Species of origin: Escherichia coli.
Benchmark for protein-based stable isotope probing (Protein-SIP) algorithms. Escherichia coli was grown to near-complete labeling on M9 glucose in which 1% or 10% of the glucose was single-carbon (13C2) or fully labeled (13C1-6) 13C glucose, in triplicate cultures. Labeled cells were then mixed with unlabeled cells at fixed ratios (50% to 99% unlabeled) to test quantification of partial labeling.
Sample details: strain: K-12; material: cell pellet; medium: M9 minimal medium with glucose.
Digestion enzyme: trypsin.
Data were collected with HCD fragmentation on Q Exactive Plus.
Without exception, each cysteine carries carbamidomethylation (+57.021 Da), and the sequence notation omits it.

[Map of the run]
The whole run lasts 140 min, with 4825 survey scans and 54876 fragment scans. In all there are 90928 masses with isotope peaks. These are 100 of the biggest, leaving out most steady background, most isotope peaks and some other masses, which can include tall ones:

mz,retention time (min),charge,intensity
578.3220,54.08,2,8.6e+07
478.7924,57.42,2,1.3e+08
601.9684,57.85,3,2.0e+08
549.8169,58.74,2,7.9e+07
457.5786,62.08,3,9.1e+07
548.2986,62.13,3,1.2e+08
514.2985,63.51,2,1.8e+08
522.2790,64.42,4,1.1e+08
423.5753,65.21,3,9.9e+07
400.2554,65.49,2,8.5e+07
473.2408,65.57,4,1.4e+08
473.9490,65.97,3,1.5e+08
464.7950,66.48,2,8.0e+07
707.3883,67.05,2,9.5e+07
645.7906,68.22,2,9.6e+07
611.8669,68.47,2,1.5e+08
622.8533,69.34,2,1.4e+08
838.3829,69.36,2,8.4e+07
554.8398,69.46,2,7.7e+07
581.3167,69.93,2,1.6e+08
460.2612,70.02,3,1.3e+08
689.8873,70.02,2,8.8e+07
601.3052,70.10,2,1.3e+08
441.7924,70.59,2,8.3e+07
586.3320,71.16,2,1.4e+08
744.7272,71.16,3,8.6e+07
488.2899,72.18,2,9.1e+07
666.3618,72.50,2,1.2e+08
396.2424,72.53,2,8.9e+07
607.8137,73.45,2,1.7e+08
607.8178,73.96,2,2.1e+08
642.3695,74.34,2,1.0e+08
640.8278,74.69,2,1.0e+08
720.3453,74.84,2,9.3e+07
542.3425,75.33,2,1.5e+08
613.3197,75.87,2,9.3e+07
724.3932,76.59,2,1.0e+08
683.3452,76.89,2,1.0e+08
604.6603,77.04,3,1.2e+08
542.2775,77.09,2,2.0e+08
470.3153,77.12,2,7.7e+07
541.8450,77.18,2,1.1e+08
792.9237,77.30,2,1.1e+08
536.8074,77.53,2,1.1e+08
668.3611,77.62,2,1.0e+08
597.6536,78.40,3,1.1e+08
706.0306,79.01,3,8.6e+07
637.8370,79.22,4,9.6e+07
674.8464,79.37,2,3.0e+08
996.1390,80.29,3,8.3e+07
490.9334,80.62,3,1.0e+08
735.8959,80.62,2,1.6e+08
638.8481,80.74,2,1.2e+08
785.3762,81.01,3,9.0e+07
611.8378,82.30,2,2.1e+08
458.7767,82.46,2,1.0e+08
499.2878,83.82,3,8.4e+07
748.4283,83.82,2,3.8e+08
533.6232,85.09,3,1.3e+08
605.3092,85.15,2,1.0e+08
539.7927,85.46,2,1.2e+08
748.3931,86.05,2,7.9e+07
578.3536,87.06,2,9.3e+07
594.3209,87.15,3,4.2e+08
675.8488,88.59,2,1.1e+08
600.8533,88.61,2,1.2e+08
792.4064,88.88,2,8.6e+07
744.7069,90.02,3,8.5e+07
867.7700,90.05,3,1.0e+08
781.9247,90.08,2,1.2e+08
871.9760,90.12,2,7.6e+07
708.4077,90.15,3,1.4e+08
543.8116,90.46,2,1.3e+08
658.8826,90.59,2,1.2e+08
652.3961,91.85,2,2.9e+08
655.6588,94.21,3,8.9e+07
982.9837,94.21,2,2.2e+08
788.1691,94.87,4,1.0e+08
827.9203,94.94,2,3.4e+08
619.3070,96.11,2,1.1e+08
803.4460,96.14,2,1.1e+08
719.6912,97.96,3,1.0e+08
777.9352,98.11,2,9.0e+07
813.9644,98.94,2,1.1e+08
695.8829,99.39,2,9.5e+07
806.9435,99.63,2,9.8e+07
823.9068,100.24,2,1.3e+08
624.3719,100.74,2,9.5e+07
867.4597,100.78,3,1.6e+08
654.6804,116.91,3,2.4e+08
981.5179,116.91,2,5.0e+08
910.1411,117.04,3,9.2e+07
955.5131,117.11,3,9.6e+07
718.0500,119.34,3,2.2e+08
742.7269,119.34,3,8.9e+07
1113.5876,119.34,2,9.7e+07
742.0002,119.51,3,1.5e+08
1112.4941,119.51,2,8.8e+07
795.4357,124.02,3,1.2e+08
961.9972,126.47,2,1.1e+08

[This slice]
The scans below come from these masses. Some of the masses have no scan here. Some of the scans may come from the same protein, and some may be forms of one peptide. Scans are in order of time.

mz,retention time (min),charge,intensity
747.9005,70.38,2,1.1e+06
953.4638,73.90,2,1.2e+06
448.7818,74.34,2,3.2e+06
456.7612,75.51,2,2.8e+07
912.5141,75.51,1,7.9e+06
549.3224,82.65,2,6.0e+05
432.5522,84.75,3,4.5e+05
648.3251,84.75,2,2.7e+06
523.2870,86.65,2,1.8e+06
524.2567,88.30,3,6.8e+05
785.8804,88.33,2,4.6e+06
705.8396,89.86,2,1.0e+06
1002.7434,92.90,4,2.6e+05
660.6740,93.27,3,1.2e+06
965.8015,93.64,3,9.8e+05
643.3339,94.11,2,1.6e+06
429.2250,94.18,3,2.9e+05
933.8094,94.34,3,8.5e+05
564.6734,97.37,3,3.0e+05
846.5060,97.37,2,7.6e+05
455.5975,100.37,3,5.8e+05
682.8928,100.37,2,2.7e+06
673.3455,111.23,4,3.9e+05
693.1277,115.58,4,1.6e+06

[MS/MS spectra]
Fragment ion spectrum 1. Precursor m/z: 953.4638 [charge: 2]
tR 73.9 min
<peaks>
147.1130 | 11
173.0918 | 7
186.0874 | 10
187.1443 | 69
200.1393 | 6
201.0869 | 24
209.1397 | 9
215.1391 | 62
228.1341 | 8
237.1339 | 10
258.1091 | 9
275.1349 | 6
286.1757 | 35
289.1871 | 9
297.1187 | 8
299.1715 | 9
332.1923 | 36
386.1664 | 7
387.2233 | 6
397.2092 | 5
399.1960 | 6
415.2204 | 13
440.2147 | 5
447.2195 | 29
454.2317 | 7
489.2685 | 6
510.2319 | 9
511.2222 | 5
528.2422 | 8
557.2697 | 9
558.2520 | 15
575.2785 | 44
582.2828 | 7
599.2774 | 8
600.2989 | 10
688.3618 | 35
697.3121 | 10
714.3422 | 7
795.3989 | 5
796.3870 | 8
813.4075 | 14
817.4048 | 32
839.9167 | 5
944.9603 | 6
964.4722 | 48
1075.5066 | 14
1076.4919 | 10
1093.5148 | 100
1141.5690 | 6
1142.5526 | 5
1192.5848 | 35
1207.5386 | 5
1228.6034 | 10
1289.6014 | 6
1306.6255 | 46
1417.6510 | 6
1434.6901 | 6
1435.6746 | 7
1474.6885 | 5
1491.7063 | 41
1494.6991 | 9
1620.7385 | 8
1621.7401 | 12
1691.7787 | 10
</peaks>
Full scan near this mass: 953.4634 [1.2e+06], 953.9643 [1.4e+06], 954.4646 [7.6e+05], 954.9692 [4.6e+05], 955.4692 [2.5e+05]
Rank 1: TLAEGQNVEFEIQDGQK
Estimated probability: 99%
Next best: n/a
Annotation: {"y1": 147.1130, "internal AE-CO": 173.0918, "internal GQ": 186.0874, "a2": 187.1443, "internal AE": 201.0869, "b2": 215.1391, "internal AEG": 258.1091, "b3": 286.1757, "y3": 332.1923, "internal AEGQ": 386.1664, "a4": 387.2233, "b4-H2O": 397.2092, "internal GQNV": 399.1960, "b4": 415.2204, "y4": 447.2195, "b5-H2O": 454.2317, "y5-H2O": 557.2697, "y5-NH3": 558.2520, "y5": 575.2785, "b6-H2O": 582.2828, "b6": 600.2989, "y6": 688.3618, "b7-NH3": 697.3121, "b7": 714.3422, "b8-H2O": 795.3989, "b8-NH3": 796.3870, "b8": 813.4075, "y7": 817.4048, "y8": 964.4722, "y9-H2O": 1075.5066, "y9-NH3": 1076.4919, "y9": 1093.5148, "y10": 1192.5848, "y11-NH3": 1289.6014, "y11": 1306.6255, "y12-NH3": 1417.6510, "y12": 1434.6901, "y13-NH3": 1474.6885, "y13": 1491.7063, "y14": 1620.7385, "y14 M+1": 1621.7401, "y15": 1691.7787}

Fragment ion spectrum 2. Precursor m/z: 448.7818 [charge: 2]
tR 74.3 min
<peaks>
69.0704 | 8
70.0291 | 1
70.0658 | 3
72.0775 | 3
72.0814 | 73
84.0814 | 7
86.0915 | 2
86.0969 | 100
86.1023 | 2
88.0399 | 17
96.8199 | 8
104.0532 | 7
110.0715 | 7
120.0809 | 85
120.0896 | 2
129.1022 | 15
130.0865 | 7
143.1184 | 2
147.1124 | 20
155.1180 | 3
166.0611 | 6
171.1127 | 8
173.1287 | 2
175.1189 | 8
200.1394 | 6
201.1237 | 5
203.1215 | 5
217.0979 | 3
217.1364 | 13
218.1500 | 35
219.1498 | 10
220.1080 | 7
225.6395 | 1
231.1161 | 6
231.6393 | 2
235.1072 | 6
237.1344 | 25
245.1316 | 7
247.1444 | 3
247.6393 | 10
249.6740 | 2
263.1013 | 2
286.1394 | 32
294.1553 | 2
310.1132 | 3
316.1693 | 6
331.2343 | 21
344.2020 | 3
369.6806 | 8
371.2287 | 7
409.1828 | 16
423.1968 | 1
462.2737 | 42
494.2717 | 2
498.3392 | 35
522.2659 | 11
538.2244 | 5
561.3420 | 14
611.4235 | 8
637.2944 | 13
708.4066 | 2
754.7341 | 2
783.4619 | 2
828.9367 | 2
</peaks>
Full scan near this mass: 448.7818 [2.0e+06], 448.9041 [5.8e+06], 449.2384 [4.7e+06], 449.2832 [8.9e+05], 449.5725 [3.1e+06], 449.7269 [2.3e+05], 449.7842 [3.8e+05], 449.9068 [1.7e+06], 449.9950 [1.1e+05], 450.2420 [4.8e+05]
Rank 1: IGDLPIIR
Estimated probability: 98%
Next best: n/a
Annotation: {"immonium P": 70.0658, "immonium L/I": 86.0969, "immonium D": 88.0399, "a2": 143.1184, "b2": 171.1127, "y1": 175.1189, "y4 2+": 249.6740, "b3": 286.1394, "y4": 498.3392, "y5": 611.4235}
Further peaks fit a co-eluting peptide: VHGDIDFVMLAK (3+), giving y1 147.1124, y2 218.1500, b2 237.1344, b3 294.1553, y3 331.2343, b4 409.1828, y4 462.2737, b5 522.2659, y5 561.3420, b6 637.2944, y6 708.4066

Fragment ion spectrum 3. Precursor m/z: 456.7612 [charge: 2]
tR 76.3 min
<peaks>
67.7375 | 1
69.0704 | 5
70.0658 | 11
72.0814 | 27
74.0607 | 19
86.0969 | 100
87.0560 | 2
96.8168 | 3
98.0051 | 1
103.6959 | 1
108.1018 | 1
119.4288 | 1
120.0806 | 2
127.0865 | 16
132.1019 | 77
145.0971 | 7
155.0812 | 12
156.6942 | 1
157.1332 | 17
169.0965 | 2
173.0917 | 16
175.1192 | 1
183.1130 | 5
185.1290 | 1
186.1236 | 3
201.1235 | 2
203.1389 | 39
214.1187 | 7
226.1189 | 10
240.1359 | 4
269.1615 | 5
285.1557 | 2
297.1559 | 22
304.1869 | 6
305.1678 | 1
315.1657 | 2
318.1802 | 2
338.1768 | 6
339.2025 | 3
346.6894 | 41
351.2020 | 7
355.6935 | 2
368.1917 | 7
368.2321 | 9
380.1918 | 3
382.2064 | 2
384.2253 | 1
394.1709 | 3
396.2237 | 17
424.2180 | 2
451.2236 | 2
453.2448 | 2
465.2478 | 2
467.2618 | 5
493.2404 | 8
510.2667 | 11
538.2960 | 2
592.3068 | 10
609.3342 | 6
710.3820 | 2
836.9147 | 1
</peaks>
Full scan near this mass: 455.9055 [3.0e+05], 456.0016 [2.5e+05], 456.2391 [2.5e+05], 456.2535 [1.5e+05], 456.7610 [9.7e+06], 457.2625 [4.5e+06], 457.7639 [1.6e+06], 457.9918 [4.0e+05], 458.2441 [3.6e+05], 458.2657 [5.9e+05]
Rank 1: GPAAVNVTAI
Estimated probability: 99%
Next best: n/a
Annotation: {"immonium P": 70.0658, "immonium V": 72.0814, "immonium T": 74.0607, "immonium L/I": 86.0969, "immonium N": 87.0560, "a2": 127.0865, "y1": 132.1019, "internal TA-CO": 145.0971, "b2": 155.0812, "internal PA": 169.0965, "internal TA": 173.0917, "internal VT-H2O": 183.1130, "y2-H2O": 185.1290, "internal VN-CO": 186.1236, "internal VT": 201.1235, "y2": 203.1389, "internal VN": 214.1187, "b3": 226.1189, "internal PAA": 240.1359, "a4": 269.1615, "internal AVN": 285.1557, "b4": 297.1559, "y3": 304.1869, "internal NVT": 315.1657, "internal PAAV": 339.2025, "a5": 368.2321, "internal AVNV": 384.2253, "b5": 396.2237, "internal PAAVN": 453.2448, "b6-NH3": 493.2404, "b6": 510.2667, "b7-NH3": 592.3068, "b7": 609.3342, "b8": 710.3820}

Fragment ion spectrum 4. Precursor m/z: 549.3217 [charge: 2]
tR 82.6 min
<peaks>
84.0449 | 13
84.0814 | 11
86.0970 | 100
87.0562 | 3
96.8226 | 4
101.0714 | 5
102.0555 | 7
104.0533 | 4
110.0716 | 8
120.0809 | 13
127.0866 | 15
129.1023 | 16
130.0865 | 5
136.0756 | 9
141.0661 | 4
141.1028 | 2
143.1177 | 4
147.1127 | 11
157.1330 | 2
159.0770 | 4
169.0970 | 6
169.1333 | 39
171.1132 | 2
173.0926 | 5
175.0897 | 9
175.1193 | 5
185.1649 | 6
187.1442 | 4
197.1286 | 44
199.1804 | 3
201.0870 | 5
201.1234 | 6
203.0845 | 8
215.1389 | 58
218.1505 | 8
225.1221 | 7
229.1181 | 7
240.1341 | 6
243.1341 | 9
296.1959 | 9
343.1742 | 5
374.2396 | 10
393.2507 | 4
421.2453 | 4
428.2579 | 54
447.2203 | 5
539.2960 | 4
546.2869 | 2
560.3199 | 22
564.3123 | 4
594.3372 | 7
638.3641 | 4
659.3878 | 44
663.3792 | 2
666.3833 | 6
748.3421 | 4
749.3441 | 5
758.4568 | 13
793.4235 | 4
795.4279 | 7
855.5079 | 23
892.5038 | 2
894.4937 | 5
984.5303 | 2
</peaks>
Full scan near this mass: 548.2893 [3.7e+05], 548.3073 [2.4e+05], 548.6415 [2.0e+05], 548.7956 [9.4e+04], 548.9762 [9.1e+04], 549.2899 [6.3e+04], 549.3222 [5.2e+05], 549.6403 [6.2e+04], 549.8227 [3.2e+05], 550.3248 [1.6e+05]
Rank 1: ELPVVWGVAK
Estimated probability: 99%
Next best: n/a
Annotation: {"immonium E-H2O": 84.0449, "immonium K-NH3": 84.0814, "immonium L/I": 86.0970, "a1": 102.0555, "y1-H2O": 129.1023, "y1-NH3": 130.0865, "internal VA-CO": 143.1177, "y1": 147.1127, "internal PV-CO": 169.1333, "internal VA": 171.1132, "internal PV": 197.1286, "y2-NH3": 201.1234, "a2": 215.1389, "y2": 218.1505, "b2-H2O": 225.1221, "b2": 243.1341, "internal PVV": 296.1959, "internal VWG": 343.1742, "y4": 374.2396, "b4-H2O": 421.2453, "y8 2+": 428.2579, "internal PVVWG": 539.2960, "y5": 560.3199, "internal PVVWGV": 638.3641, "y6": 659.3878, "y7": 758.4568, "y8": 855.5079}

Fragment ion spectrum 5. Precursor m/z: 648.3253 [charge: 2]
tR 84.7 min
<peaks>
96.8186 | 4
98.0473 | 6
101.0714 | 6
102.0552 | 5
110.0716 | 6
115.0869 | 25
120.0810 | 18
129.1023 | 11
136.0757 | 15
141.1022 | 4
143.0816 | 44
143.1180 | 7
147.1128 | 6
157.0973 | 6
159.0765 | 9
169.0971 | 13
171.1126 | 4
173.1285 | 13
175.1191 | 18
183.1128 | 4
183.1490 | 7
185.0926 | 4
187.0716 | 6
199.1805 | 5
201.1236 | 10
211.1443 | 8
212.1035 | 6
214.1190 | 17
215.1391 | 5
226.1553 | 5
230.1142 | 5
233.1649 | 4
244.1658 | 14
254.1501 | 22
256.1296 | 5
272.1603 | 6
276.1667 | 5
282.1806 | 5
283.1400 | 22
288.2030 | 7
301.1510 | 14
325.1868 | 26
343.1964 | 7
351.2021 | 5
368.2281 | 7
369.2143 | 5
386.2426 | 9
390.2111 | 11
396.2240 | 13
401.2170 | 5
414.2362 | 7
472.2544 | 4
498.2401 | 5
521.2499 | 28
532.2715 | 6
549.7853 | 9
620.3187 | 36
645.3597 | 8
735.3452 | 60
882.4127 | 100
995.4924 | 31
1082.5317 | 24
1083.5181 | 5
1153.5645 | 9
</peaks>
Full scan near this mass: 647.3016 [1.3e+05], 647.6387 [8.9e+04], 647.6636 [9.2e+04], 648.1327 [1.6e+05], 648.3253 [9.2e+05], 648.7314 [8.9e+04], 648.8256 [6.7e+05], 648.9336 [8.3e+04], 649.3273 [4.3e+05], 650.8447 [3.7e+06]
Rank 1: AAASLFDVMNTR
Estimated probability: 99%
Next best: n/a
Annotation: {"a2": 115.0869, "immonium F": 120.0810, "b2": 143.0816, "internal AS": 159.0765, "internal SL-CO": 173.1285, "y1": 175.1191, "internal SL-H2O": 183.1128, "internal SL": 201.1236, "internal AAS-H2O": 212.1035, "b3": 214.1190, "internal AAS": 230.1142, "internal ASL-H2O": 254.1501, "internal ASL": 272.1603, "y2": 276.1667, "b4-H2O": 283.1400, "b4": 301.1510, "internal AASL": 343.1964, "a5": 386.2426, "y3": 390.2111, "b5-H2O": 396.2240, "b5": 414.2362, "y4": 521.2499, "y5": 620.3187, "y6": 735.3452, "y7": 882.4127, "y8": 995.4924, "y9": 1082.5317, "y10": 1153.5645}

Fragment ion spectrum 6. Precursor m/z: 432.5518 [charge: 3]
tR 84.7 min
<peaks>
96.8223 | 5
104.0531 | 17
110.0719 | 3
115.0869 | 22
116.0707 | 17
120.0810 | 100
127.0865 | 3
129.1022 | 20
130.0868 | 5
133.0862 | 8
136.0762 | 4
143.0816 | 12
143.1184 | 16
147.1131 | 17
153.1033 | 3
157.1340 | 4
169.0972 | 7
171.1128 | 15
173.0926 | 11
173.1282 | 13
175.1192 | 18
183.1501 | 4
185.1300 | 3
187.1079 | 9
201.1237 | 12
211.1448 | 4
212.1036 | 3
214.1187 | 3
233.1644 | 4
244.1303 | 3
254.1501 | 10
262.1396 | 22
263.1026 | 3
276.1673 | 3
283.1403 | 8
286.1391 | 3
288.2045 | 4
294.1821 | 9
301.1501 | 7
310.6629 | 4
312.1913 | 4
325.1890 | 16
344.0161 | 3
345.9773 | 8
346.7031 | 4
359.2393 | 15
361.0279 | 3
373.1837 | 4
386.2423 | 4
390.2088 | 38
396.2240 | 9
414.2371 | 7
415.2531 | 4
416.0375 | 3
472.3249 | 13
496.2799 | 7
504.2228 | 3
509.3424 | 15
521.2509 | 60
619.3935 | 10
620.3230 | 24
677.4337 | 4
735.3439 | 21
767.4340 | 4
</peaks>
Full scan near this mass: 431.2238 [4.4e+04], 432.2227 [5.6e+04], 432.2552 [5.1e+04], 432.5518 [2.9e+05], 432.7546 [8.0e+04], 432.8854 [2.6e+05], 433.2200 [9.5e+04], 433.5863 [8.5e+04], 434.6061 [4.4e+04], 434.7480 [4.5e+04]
The same neutral mass as scan 5, in a different charge state and at about the same time. Recurring here: scan 5's b4, b5, y1, y2, y3, y4, y5 and y6.
Rank 1: AAASLFDVMNTR
Estimated probability: 99%
Next best: n/a
Annotation: {"immonium M": 104.0531, "a2": 115.0869, "immonium F": 120.0810, "b2": 143.0816, "internal SL-CO": 173.1282, "y1": 175.1192, "internal SL": 201.1237, "b3": 214.1187, "internal FD": 263.1026, "y2": 276.1673, "b4-H2O": 283.1403, "b4": 301.1501, "y5 2+": 310.6629, "y3-NH3": 373.1837, "a5": 386.2423, "y3": 390.2088, "b5-H2O": 396.2240, "b5": 414.2371, "y4-NH3": 504.2228, "y4": 521.2509, "y5": 620.3230, "y6": 735.3439}

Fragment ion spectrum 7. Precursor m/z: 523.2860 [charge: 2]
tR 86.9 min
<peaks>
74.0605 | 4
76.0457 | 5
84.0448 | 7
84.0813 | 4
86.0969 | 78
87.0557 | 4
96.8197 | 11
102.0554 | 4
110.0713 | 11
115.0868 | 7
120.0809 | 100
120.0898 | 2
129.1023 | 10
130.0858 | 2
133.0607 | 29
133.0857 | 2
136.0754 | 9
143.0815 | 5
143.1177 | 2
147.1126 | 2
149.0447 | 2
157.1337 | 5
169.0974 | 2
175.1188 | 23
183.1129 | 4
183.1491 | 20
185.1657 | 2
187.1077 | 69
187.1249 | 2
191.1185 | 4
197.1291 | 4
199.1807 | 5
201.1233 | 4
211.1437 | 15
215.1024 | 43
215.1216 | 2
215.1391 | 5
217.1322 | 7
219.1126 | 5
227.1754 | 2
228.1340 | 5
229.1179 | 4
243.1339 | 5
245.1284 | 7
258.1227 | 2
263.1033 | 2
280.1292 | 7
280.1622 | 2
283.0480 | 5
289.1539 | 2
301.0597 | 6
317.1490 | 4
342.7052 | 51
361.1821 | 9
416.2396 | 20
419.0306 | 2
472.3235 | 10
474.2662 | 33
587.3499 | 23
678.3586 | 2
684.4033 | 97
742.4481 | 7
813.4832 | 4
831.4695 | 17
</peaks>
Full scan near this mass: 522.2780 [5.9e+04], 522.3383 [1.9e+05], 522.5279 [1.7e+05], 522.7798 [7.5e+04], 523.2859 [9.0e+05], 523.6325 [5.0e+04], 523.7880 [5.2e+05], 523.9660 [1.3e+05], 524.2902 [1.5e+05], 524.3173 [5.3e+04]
Rank 1: DVFPIIADR
Estimated probability: 99%
Next best: n/a
Annotation: {"immonium L/I": 86.0969, "immonium F": 120.0809, "y1": 175.1188, "internal PI-CO": 183.1491, "a2": 187.1077, "internal II-CO": 199.1807, "internal PI": 211.1437, "b2": 215.1024, "internal FP-CO": 217.1322, "internal II": 227.1754, "internal FP": 245.1284, "y6 2+": 342.7052, "y3": 361.1821, "y7 2+": 416.2396, "y4": 474.2662, "y5": 587.3499, "y6": 684.4033, "y7": 831.4695}

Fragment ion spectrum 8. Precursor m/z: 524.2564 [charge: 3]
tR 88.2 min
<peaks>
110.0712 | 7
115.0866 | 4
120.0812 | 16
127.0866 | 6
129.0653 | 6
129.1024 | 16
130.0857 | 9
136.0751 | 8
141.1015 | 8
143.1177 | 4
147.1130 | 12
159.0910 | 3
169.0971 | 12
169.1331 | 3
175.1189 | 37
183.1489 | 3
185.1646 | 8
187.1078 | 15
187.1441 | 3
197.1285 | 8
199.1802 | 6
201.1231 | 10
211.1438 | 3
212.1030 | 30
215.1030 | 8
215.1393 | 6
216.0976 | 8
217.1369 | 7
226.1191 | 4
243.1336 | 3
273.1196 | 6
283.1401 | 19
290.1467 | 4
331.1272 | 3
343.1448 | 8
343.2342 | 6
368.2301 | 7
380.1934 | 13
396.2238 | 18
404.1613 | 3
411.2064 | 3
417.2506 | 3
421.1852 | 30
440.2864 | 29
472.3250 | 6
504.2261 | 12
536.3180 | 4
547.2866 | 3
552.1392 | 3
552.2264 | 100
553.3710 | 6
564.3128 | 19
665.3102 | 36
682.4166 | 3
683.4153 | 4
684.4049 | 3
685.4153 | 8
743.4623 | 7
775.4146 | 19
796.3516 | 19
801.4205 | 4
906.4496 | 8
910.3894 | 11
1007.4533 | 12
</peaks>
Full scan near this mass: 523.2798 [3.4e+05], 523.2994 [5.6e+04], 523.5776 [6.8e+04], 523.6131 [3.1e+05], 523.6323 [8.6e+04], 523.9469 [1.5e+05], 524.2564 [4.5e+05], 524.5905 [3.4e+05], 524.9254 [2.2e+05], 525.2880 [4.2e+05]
Rank 1: GPQLPAPNMLMMDR
Estimated probability: 99%
Next best: n/a
Annotation: {"a2": 127.0866, "internal PA-CO": 141.1015, "internal PA": 169.0971, "y1": 175.1189, "internal LP-CO": 183.1489, "internal LP": 211.1438, "internal PN": 212.1030, "internal PQ": 226.1191, "y2-NH3": 273.1196, "b3": 283.1401, "y2": 290.1467, "internal PNM": 343.1448, "a4": 368.2301, "internal PAPN": 380.1934, "b4": 396.2238, "y3-NH3": 404.1613, "y3": 421.1852, "y8 2+": 504.2261, "a6": 536.3180, "b6-NH3": 547.2866, "y4": 552.2264, "b6": 564.3128, "y5": 665.3102, "b8": 775.4146, "y6": 796.3516, "b9": 906.4496, "y7": 910.3894, "y8": 1007.4533}

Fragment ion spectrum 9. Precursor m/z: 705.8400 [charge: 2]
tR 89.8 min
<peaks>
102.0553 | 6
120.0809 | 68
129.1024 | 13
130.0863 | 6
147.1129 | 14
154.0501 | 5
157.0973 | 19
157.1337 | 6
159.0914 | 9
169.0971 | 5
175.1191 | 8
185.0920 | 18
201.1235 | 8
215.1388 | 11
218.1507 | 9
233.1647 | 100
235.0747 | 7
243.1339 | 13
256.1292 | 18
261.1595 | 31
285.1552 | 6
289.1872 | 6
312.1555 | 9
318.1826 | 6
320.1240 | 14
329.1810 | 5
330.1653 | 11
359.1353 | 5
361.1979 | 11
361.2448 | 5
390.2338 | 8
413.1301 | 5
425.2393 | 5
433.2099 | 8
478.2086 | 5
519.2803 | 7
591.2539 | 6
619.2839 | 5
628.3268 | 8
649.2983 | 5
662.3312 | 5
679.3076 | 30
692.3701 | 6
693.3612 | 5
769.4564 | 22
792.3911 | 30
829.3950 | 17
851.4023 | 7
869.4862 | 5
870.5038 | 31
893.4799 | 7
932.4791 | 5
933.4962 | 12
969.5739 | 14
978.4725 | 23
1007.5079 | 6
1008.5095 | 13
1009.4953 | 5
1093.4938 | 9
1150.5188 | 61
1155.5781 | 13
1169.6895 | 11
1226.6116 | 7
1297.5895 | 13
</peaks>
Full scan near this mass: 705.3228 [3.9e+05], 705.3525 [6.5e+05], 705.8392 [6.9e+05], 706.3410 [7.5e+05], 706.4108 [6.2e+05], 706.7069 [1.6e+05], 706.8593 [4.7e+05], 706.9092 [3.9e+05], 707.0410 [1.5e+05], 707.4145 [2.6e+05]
Rank 1: IFGDWLCETAAK
Estimated probability: 99%
Next best: n/a
Annotation: {"immonium E": 102.0553, "immonium F": 120.0809, "y1-H2O": 129.1024, "y1-NH3": 130.0863, "y1": 147.1129, "immonium W": 159.0914, "y2-NH3": 201.1235, "y2": 218.1507, "a2": 233.1647, "b2": 261.1595, "y3": 289.1872, "b3": 318.1826, "internal FGD": 320.1240, "internal GDW": 359.1353, "y4": 390.2338, "b4": 433.2099, "y5": 519.2803, "b5": 619.2839, "y11 2+": 649.2983, "y6": 679.3076, "y7": 792.3911, "y8": 978.4725, "y9": 1093.4938, "y10": 1150.5188, "y11": 1297.5895}
Further peaks fit a co-eluting peptide: IESLVTPAELALR (2+), giving y1 175.1191, b2 243.1339, b3 330.1653, y7 769.4564, y8 870.5038, y9 969.5739, y11 1169.6895

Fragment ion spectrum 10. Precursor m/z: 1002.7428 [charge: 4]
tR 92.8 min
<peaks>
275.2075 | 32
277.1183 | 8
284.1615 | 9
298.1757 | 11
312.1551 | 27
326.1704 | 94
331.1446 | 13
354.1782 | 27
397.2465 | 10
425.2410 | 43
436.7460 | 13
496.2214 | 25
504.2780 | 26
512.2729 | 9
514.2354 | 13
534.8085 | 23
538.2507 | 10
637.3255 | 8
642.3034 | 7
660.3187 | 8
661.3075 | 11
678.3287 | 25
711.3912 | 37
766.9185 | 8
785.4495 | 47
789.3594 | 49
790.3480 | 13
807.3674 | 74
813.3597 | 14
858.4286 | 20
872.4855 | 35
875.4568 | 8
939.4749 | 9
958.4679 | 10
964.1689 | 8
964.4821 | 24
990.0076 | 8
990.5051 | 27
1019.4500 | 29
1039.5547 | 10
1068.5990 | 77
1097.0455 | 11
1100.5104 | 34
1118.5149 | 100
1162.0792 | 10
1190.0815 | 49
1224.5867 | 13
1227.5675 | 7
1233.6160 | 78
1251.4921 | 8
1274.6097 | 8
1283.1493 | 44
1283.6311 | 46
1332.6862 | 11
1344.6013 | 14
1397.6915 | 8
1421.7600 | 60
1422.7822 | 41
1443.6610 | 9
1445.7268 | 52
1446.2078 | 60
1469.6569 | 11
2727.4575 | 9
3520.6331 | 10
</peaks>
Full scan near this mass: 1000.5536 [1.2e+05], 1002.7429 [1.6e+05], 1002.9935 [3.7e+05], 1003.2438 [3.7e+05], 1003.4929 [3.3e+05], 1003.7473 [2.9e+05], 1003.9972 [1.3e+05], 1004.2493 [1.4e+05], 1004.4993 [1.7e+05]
Rank 1: QMASLFEPDVPEVVSGEDVTQAEQPQQPVSPAINDKK
Estimated probability: 99%
Next best: n/a
Annotation: {"y2": 275.2075, "internal FE": 277.1183, "internal PVS": 284.1615, "internal PDV": 312.1551, "internal VPE": 326.1704, "b3": 331.1446, "internal QPQ": 354.1782, "internal VPEV": 425.2410, "y8 2+": 436.7460, "y4": 504.2780, "internal PEVVS": 512.2729, "b5-NH3": 514.2354, "y10 2+": 534.8085, "internal PDVPE": 538.2507, "internal PQQPVS": 637.3255, "b6-H2O": 660.3187, "b6-NH3": 661.3075, "b6": 678.3287, "y13 2+": 711.3912, "y14-NH3 2+": 766.9185, "y7": 785.4495, "b7-H2O": 789.3594, "b7-NH3": 790.3480, "b7": 807.3674, "y8": 872.4855, "y16 2+": 875.4568, "y17 2+": 939.4749, "y27 3+": 964.1689, "y18 2+": 990.0076, "b9": 1019.4500, "y19 2+": 1039.5547, "y10": 1068.5990, "y20 2+": 1097.0455, "b10-H2O": 1100.5104, "b10": 1118.5149, "y22 2+": 1190.0815, "y23-H2O 2+": 1224.5867, "y23 2+": 1233.6160, "y24-NH3 2+": 1274.6097, "y24 2+": 1283.1493, "y25 2+": 1332.6862, "b12": 1344.6013, "y13": 1421.7600, "b13": 1443.6610, "y27 2+": 1445.7268}

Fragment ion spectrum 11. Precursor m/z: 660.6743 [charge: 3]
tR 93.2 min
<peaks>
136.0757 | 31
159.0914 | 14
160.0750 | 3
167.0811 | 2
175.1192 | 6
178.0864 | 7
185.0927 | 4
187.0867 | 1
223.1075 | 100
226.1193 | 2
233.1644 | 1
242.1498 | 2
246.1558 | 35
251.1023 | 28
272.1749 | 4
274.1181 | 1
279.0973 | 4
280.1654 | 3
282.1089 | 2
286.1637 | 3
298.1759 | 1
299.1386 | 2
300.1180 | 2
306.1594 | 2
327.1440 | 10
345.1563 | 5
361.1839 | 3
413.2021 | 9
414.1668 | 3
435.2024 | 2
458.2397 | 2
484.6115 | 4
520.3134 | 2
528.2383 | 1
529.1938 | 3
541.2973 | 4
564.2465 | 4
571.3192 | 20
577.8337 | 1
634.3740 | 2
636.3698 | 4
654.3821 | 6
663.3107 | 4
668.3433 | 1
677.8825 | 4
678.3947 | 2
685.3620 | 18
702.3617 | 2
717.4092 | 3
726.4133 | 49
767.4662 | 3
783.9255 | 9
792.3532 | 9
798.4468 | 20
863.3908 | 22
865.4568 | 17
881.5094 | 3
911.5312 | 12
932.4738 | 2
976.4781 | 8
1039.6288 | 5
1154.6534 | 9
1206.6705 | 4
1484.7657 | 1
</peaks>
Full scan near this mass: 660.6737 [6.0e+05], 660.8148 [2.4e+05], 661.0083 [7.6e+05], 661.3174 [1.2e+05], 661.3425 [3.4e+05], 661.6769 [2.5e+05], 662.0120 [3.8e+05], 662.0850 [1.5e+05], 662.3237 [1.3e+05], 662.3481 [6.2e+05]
Rank 1: SYYDPSIDKILNPLDAR
Estimated probability: 99%
Next best: n/a
Annotation: {"immonium Y": 136.0757, "internal PS-H2O": 167.0811, "y1": 175.1192, "internal PS": 185.0927, "a2": 223.1075, "y2": 246.1558, "b2": 251.1023, "internal YD": 279.0973, "internal PSI-H2O": 280.1654, "internal DPS-H2O": 282.1089, "y5 2+": 286.1637, "internal PSI": 298.1759, "internal DPS": 300.1180, "y3": 361.1839, "internal DPSI": 413.2021, "b3": 414.1668, "y9 2+": 520.3134, "b4": 529.1938, "internal PSIDK": 541.2973, "y5": 571.3192, "y10 2+": 577.8337, "y11 2+": 634.3740, "internal PSIDKI": 654.3821, "y6-NH3": 668.3433, "y12 2+": 677.8825, "y6": 685.3620, "y13-H2O 2+": 717.4092, "y13 2+": 726.4133, "y14 2+": 783.9255, "y7": 798.4468, "y15 2+": 865.4568, "y8": 911.5312, "y9": 1039.6288, "y10": 1154.6534}

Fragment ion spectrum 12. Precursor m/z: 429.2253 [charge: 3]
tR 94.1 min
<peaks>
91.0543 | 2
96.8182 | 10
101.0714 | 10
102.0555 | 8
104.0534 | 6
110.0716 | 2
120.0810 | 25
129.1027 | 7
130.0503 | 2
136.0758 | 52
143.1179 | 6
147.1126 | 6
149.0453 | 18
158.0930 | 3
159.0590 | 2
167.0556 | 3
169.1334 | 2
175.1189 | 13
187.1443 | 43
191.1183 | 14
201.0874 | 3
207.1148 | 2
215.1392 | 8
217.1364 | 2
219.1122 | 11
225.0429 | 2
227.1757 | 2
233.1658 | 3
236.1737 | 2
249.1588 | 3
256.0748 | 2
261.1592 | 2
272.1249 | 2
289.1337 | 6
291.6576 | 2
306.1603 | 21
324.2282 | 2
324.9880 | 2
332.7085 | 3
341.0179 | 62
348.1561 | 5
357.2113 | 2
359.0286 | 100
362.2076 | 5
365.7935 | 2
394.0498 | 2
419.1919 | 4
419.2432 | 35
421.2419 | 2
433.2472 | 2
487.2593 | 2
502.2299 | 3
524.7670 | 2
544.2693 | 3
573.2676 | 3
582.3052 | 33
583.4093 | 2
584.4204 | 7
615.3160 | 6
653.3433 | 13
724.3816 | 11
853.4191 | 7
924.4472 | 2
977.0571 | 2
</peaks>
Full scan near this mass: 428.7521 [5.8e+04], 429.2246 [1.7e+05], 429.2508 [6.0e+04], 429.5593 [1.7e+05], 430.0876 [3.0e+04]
Rank 1: TIFAEAAYLMR
Estimated probability: 99%
Next best: n/a
Annotation: {"immonium E": 102.0555, "immonium M": 104.0534, "immonium F": 120.0810, "immonium Y": 136.0758, "y1-NH3": 158.0930, "y1": 175.1189, "a2": 187.1443, "internal FA-CO": 191.1183, "internal AE": 201.0874, "b2": 215.1392, "internal FA": 219.1122, "internal IF-CO": 233.1658, "internal IF": 261.1592, "internal AEA": 272.1249, "y2-NH3": 289.1337, "y4 2+": 291.6576, "y2": 306.1603, "internal FAE": 348.1561, "b3": 362.2076, "internal FAEA": 419.1919, "y3": 419.2432, "b4": 433.2472, "y4": 582.3052, "b6-H2O": 615.3160, "y5": 653.3433, "y6": 724.3816, "y7": 853.4191}

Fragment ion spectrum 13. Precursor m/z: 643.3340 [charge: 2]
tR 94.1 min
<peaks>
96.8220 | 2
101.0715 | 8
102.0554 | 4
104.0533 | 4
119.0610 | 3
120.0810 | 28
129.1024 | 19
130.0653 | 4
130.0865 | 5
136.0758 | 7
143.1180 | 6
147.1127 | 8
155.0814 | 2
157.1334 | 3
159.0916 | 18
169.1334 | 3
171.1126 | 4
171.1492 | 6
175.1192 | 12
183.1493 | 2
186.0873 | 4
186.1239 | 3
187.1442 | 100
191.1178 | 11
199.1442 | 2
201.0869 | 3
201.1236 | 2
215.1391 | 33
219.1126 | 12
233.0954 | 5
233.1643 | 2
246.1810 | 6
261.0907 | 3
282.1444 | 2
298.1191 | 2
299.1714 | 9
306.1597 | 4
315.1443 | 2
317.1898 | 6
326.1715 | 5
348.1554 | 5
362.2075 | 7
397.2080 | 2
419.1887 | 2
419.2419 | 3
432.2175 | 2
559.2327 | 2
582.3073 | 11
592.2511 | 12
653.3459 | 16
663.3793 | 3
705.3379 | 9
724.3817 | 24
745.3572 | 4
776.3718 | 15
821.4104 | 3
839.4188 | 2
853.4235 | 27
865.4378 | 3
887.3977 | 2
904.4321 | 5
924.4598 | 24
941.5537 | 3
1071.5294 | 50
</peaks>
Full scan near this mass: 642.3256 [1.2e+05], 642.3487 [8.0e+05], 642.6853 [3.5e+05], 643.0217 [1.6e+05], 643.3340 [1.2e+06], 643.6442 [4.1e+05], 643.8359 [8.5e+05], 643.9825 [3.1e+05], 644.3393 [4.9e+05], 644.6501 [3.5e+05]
Same neutral mass as scan 12, in a different charge state and at about the same time. Shared peaks include that scan's b3, y1, y2, y3, y4, y5, y6 and y7.
Rank 1: TIFAEAAYLMR
Estimated probability: 99%
Next best: n/a
Annotation: {"immonium E": 102.0554, "immonium M": 104.0533, "immonium F": 120.0810, "immonium Y": 136.0758, "y1": 175.1192, "a2": 187.1442, "internal FA-CO": 191.1178, "internal AE": 201.0869, "b2": 215.1391, "internal FA": 219.1126, "y2": 306.1597, "internal FAE": 348.1554, "b3": 362.2075, "y3": 419.2419, "y4": 582.3073, "y5": 653.3459, "y6": 724.3817, "y7": 853.4235, "y8": 924.4598, "y9": 1071.5294}

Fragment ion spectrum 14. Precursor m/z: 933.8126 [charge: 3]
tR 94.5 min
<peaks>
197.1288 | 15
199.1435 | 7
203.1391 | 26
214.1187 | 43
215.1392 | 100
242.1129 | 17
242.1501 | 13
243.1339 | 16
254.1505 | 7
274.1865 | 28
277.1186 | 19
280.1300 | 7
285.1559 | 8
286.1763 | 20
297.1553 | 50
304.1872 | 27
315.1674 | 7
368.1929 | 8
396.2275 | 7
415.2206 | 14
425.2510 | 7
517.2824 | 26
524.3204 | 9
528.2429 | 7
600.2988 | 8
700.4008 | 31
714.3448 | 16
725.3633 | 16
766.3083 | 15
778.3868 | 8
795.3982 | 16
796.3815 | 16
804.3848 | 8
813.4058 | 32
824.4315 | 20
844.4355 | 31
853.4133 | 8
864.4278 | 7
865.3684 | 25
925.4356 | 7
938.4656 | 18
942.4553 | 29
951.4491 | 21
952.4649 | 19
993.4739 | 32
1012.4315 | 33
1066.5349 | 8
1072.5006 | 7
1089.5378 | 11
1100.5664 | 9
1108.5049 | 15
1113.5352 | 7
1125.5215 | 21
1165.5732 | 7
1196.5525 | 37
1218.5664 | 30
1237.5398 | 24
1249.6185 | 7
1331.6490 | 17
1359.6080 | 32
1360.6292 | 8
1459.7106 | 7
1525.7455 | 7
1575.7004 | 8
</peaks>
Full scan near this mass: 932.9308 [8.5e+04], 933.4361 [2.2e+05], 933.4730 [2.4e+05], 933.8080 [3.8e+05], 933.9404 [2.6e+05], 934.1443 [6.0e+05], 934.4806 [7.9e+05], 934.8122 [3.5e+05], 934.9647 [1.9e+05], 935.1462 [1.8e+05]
Against scan 1, this peptide measures about 893.50 Da heavier. Shared peaks include scan 1's b2, b3, b4, b6, b7 and b8.
Rank 1: TLAEGQNVEFEIQDGQKGPAAVNVTAI
Estimated probability: 99%
Next best: n/a
Annotation: {"b2-H2O": 197.1288, "y2": 203.1391, "b2": 215.1392, "internal AAV": 242.1501, "internal AVN": 285.1559, "b3": 286.1763, "internal GPAA": 297.1553, "y3": 304.1872, "internal NVT": 315.1674, "b4": 415.2206, "b6": 600.2988, "b7": 714.3448, "b8-H2O": 795.3982, "b8-NH3": 796.3815, "b8": 813.4058, "b9-NH3": 925.4356, "b9": 942.4553, "b10-NH3": 1072.5006, "y21 2+": 1100.5664, "b11": 1218.5664, "b12": 1331.6490, "b13": 1459.7106}

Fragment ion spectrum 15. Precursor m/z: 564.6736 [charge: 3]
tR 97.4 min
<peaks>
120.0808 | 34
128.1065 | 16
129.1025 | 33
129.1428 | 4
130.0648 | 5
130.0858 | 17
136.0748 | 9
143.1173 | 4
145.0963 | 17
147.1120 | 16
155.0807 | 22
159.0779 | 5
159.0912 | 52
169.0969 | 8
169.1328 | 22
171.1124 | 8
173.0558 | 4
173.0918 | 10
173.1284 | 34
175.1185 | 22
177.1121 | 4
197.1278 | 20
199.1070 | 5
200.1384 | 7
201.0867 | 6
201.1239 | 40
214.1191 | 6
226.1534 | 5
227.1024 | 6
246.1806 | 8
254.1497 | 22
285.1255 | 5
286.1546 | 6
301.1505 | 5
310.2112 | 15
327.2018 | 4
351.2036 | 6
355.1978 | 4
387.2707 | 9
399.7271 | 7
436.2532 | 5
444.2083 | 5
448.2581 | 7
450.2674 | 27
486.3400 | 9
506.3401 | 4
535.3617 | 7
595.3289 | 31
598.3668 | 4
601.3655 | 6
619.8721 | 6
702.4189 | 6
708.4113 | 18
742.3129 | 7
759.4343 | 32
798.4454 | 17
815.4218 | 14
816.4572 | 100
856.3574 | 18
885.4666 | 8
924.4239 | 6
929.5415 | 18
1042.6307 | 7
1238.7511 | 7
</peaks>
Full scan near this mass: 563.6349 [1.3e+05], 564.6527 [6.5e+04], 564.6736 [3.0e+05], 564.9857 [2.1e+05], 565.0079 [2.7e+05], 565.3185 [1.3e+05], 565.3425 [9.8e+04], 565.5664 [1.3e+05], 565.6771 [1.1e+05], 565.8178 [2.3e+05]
Rank 1: VTPGVPVLIGGTDVVLR
Estimated probability: 99%
Next best: n/a
Annotation: {"a2": 173.1284, "y1": 175.1185, "b2": 201.1239, "internal PGV": 254.1497, "internal PVL": 310.2112, "a4": 327.2018, "internal PGVP": 351.2036, "b4": 355.1978, "y3": 387.2707, "y8-H2O 2+": 399.7271, "b5-H2O": 436.2532, "y4": 486.3400, "y5": 601.3655, "y12 2+": 619.8721, "y6": 702.4189, "y7": 759.4343, "y8-H2O": 798.4454, "y8": 816.4572, "y9": 929.5415, "y10": 1042.6307, "y12": 1238.7511}

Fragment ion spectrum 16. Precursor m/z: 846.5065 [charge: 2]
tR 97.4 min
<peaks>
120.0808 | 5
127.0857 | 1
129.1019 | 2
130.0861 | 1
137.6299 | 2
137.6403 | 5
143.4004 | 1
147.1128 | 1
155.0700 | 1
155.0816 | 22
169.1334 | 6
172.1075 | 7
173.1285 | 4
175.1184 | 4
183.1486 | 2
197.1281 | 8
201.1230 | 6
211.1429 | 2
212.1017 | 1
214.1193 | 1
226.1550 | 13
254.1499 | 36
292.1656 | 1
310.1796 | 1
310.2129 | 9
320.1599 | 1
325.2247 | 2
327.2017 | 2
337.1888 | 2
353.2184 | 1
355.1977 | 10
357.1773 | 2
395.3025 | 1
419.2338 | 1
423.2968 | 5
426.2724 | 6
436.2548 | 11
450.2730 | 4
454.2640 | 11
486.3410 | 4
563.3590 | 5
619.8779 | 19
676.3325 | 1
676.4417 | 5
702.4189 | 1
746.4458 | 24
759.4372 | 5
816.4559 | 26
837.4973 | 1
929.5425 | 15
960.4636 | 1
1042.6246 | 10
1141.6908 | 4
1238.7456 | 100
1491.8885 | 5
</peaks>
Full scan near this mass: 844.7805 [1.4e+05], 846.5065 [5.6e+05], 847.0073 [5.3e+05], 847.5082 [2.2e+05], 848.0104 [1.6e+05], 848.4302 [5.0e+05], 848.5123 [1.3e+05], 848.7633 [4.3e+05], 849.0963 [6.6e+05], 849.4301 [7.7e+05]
The same neutral mass as scan 15, at another charge and at about the same time. Recurring here: scan 15's y4, y6, y7, y8, y9, y10, y12 and y12 2+.
Rank 1: VTPGVPVLIGGTDVVLR
Estimated probability: 99%
Next best: n/a
Annotation: {"internal PG-CO": 127.0857, "internal PG": 155.0816, "internal VP-CO": 169.1334, "a2": 173.1285, "y1": 175.1184, "internal VP": 197.1281, "b2": 201.1230, "internal PGV": 254.1499, "internal PVL": 310.2129, "a4": 327.2017, "b4-H2O": 337.1888, "internal GVPV": 353.2184, "b4": 355.1977, "internal PVLI": 423.2968, "a5": 426.2724, "b5-H2O": 436.2548, "internal PGVPV": 450.2730, "b5": 454.2640, "y4": 486.3410, "internal PGVPVL": 563.3590, "y12 2+": 619.8779, "y6": 702.4189, "y15 2+": 746.4458, "y7": 759.4372, "y8": 816.4559, "p-H2O 2+": 837.4973, "y9": 929.5425, "y10": 1042.6246, "y11": 1141.6908, "y12": 1238.7456, "y15": 1491.8885}

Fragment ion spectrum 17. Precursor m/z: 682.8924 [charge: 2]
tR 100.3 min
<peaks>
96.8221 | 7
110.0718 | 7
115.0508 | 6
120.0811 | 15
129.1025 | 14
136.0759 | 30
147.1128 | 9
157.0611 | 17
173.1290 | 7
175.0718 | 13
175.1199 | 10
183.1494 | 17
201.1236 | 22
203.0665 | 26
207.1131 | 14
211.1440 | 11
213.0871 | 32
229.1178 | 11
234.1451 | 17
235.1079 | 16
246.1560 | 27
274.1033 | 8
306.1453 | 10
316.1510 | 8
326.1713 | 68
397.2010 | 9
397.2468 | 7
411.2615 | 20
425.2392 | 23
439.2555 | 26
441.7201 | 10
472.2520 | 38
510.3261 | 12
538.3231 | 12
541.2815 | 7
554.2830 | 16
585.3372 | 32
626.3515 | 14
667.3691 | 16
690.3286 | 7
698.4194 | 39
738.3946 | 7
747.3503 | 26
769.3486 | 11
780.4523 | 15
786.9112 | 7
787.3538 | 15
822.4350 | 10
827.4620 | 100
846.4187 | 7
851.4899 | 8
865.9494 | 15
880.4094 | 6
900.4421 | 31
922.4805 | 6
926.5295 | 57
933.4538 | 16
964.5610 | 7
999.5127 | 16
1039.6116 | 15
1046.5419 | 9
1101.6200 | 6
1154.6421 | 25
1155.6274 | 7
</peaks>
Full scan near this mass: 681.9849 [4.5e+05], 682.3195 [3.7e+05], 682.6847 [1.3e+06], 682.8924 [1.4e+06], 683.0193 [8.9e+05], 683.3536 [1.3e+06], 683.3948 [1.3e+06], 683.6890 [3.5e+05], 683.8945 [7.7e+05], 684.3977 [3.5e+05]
Rank 1: LPDLVEILPEAR
Estimated probability: 99%
Next best: n/a
Annotation: {"y1": 175.1199, "a2": 183.1494, "internal DL-CO": 201.1236, "b2": 211.1440, "internal PD": 213.0871, "internal DL": 229.1178, "y2": 246.1560, "b3": 326.1713, "a4": 411.2615, "internal PDLV": 425.2392, "b4": 439.2555, "y4": 472.2520, "a5": 510.3261, "b5": 538.3231, "internal PDLVE": 554.2830, "y5": 585.3372, "y11 2+": 626.3515, "b6": 667.3691, "y6": 698.4194, "b7": 780.4523, "y7": 827.4620, "y8": 926.5295, "y9": 1039.6116, "b10-H2O": 1101.6200, "y10": 1154.6421}

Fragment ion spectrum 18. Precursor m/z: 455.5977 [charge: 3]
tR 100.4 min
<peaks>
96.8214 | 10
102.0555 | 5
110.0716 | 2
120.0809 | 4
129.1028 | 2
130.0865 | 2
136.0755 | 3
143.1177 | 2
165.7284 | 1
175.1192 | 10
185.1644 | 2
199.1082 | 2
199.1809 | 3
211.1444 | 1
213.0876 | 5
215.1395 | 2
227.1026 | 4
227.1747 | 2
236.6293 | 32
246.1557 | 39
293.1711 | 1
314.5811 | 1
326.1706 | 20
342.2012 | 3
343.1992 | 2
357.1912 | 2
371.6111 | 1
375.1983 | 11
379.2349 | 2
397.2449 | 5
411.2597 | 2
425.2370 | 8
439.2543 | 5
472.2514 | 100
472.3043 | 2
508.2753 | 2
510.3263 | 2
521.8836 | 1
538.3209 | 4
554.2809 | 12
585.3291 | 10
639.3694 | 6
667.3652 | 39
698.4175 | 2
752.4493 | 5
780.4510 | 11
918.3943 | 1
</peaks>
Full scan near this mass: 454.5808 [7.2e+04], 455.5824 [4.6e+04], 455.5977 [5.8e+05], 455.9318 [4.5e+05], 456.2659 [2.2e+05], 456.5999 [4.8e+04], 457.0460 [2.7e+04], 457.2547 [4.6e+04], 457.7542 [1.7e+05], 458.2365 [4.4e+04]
Same neutral mass as scan 17, in a different charge state and at about the same time. Recurring here: scan 17's b5, b6, b7, y1, y2, y4, y5 and y6.
Rank 1: LPDLVEILPEAR
Estimated probability: 99%
Next best: n/a
Annotation: {"immonium E": 102.0555, "y1": 175.1192, "internal PE-CO": 199.1082, "internal IL-CO": 199.1809, "b2": 211.1444, "internal PD": 213.0876, "internal PE": 227.1026, "internal IL": 227.1747, "y4 2+": 236.6293, "y2": 246.1557, "y5 2+": 293.1711, "b3": 326.1706, "internal LVE": 342.2012, "y3-H2O": 357.1912, "y3": 375.1983, "a4": 411.2597, "internal PDLV": 425.2370, "b4": 439.2543, "y4": 472.2514, "a5": 510.3263, "b5": 538.3209, "internal PDLVE": 554.2809, "y5": 585.3291, "a6": 639.3694, "b6": 667.3652, "y6": 698.4175, "a7": 752.4493, "b7": 780.4510}

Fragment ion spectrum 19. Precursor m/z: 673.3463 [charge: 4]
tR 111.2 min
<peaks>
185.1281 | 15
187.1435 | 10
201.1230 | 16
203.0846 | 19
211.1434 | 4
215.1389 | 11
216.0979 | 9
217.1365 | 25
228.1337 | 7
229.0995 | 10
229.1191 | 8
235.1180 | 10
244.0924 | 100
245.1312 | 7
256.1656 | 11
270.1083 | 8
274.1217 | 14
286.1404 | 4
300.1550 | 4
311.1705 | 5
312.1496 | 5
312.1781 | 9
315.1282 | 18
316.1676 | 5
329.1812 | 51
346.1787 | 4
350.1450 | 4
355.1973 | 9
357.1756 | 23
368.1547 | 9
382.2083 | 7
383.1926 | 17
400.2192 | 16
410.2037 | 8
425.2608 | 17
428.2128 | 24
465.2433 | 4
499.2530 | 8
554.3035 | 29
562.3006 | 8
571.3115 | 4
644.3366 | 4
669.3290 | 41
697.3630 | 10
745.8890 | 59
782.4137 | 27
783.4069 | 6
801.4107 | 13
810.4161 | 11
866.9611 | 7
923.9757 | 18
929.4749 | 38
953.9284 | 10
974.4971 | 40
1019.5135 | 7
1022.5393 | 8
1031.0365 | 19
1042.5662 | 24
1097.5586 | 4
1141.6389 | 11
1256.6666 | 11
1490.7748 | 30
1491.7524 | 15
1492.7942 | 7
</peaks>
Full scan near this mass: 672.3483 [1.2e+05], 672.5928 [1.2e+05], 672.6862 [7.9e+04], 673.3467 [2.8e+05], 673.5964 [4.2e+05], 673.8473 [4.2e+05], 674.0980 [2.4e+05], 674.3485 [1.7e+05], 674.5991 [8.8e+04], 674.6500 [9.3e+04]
Rank 1: AGDLAAMLTNLEPHDVLFIDEIHR
Estimated probability: 99%
Next best: n/a
Annotation: {"internal LA": 185.1281, "internal LT-CO": 187.1435, "internal DL-CO": 201.1230, "internal AM": 203.0846, "internal LT": 215.1389, "a3": 216.0979, "internal ML-CO": 217.1365, "internal NL": 228.1337, "internal DL": 229.1191, "internal PH": 235.1180, "b3": 244.0924, "internal ML": 245.1312, "internal LAA": 256.1656, "internal AAM": 274.1217, "internal GDL": 286.1404, "internal DLA": 300.1550, "y2": 312.1781, "internal AML": 316.1676, "a4": 329.1812, "internal MLT": 346.1787, "internal PHD": 350.1450, "b4": 357.1756, "y6-NH3 2+": 383.1926, "a5": 400.2192, "b5-H2O": 410.2037, "y3": 425.2608, "b5": 428.2128, "y7 2+": 465.2433, "b6": 499.2530, "y4": 554.3035, "internal PHDVL": 562.3006, "y5": 669.3290, "y11 2+": 697.3630, "y12 2+": 745.8890, "y6": 782.4137, "y13-H2O 2+": 801.4107, "y13 2+": 810.4161, "y14 2+": 866.9611, "y15 2+": 923.9757, "y7": 929.4749, "y16 2+": 974.4971, "y17-NH3 2+": 1022.5393, "y17 2+": 1031.0365, "y8": 1042.5662, "y9": 1141.6389, "y10": 1256.6666, "y12": 1490.7748}

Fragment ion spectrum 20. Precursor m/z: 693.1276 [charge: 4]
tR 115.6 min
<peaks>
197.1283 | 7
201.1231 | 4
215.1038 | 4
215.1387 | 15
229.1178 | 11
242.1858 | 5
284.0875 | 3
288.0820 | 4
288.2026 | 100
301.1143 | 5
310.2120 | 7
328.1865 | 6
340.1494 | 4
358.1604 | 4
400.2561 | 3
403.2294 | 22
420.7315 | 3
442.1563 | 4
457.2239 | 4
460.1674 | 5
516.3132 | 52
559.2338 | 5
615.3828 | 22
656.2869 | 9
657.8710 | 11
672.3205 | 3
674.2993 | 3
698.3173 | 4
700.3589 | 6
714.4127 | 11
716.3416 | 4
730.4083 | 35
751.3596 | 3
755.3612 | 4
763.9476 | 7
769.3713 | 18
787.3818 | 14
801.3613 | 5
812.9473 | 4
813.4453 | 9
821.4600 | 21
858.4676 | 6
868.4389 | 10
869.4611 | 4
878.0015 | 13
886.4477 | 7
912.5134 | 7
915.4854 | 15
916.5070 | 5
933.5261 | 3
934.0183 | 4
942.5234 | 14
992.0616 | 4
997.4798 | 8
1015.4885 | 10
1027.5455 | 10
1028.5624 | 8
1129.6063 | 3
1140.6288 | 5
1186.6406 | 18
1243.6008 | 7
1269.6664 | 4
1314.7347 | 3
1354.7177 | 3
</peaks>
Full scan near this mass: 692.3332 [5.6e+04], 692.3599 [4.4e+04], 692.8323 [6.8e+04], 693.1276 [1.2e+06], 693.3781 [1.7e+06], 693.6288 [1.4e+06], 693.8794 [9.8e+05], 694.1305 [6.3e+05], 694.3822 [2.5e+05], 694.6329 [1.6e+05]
Rank 1: none found

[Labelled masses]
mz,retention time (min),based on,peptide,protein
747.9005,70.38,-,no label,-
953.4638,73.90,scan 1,TLAEGQNVEFEIQDGQK,cspC
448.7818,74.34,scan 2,IGDLPIIR,traD
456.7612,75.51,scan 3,GPAAVNVTAI,cspC
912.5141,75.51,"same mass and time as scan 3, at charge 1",GPAAVNVTAI,cspC
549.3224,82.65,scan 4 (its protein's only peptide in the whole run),ELPVVWGVAK,yedI (rests on one peptide)
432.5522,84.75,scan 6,AAASLFDVMNTR,traD
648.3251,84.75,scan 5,AAASLFDVMNTR,traD
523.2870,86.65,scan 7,DVFPIIADR,purK
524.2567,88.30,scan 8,GPQLPAPNMLMMDR,fabA
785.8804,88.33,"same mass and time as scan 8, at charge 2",GPQLPAPNMLMMDR,fabA
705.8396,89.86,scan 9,IFGDWLCETAAK,dxs
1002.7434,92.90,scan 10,QMASLFEPDVPEVVSGEDVTQAEQPQQPVSPAINDKK,traD
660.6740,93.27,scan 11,SYYDPSIDKILNPLDAR,traD
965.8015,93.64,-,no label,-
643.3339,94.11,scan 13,TIFAEAAYLMR,traD
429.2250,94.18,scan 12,TIFAEAAYLMR,traD
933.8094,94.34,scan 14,TLAEGQNVEFEIQDGQKGPAAVNVTAI,cspC
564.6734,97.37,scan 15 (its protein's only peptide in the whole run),VTPGVPVLIGGTDVVLR,tamA (rests on one peptide)
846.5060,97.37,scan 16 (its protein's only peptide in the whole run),VTPGVPVLIGGTDVVLR,tamA (rests on one peptide)
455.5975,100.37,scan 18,LPDLVEILPEAR,traD
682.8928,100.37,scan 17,LPDLVEILPEAR,traD
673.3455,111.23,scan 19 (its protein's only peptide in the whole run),AGDLAAMLTNLEPHDVLFIDEIHR,ruvB (rests on one peptide)
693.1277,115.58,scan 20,no label,-

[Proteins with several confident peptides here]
- Scans 1, 3 and 14: 3 peptides of Cold shock-like protein CspC (cspC, P0A9Y8). These scans cover residues 43-69 of its 69 residues.
- Scans 2, 5, 6, 10, 11, 12, 13, 17 and 18: 6 peptides of Coupling protein TraD (traD, P09130). These scans cover residues 174-181, 228-244, 284-294, 433-444, 468-479 and 598-634 of its 717 residues.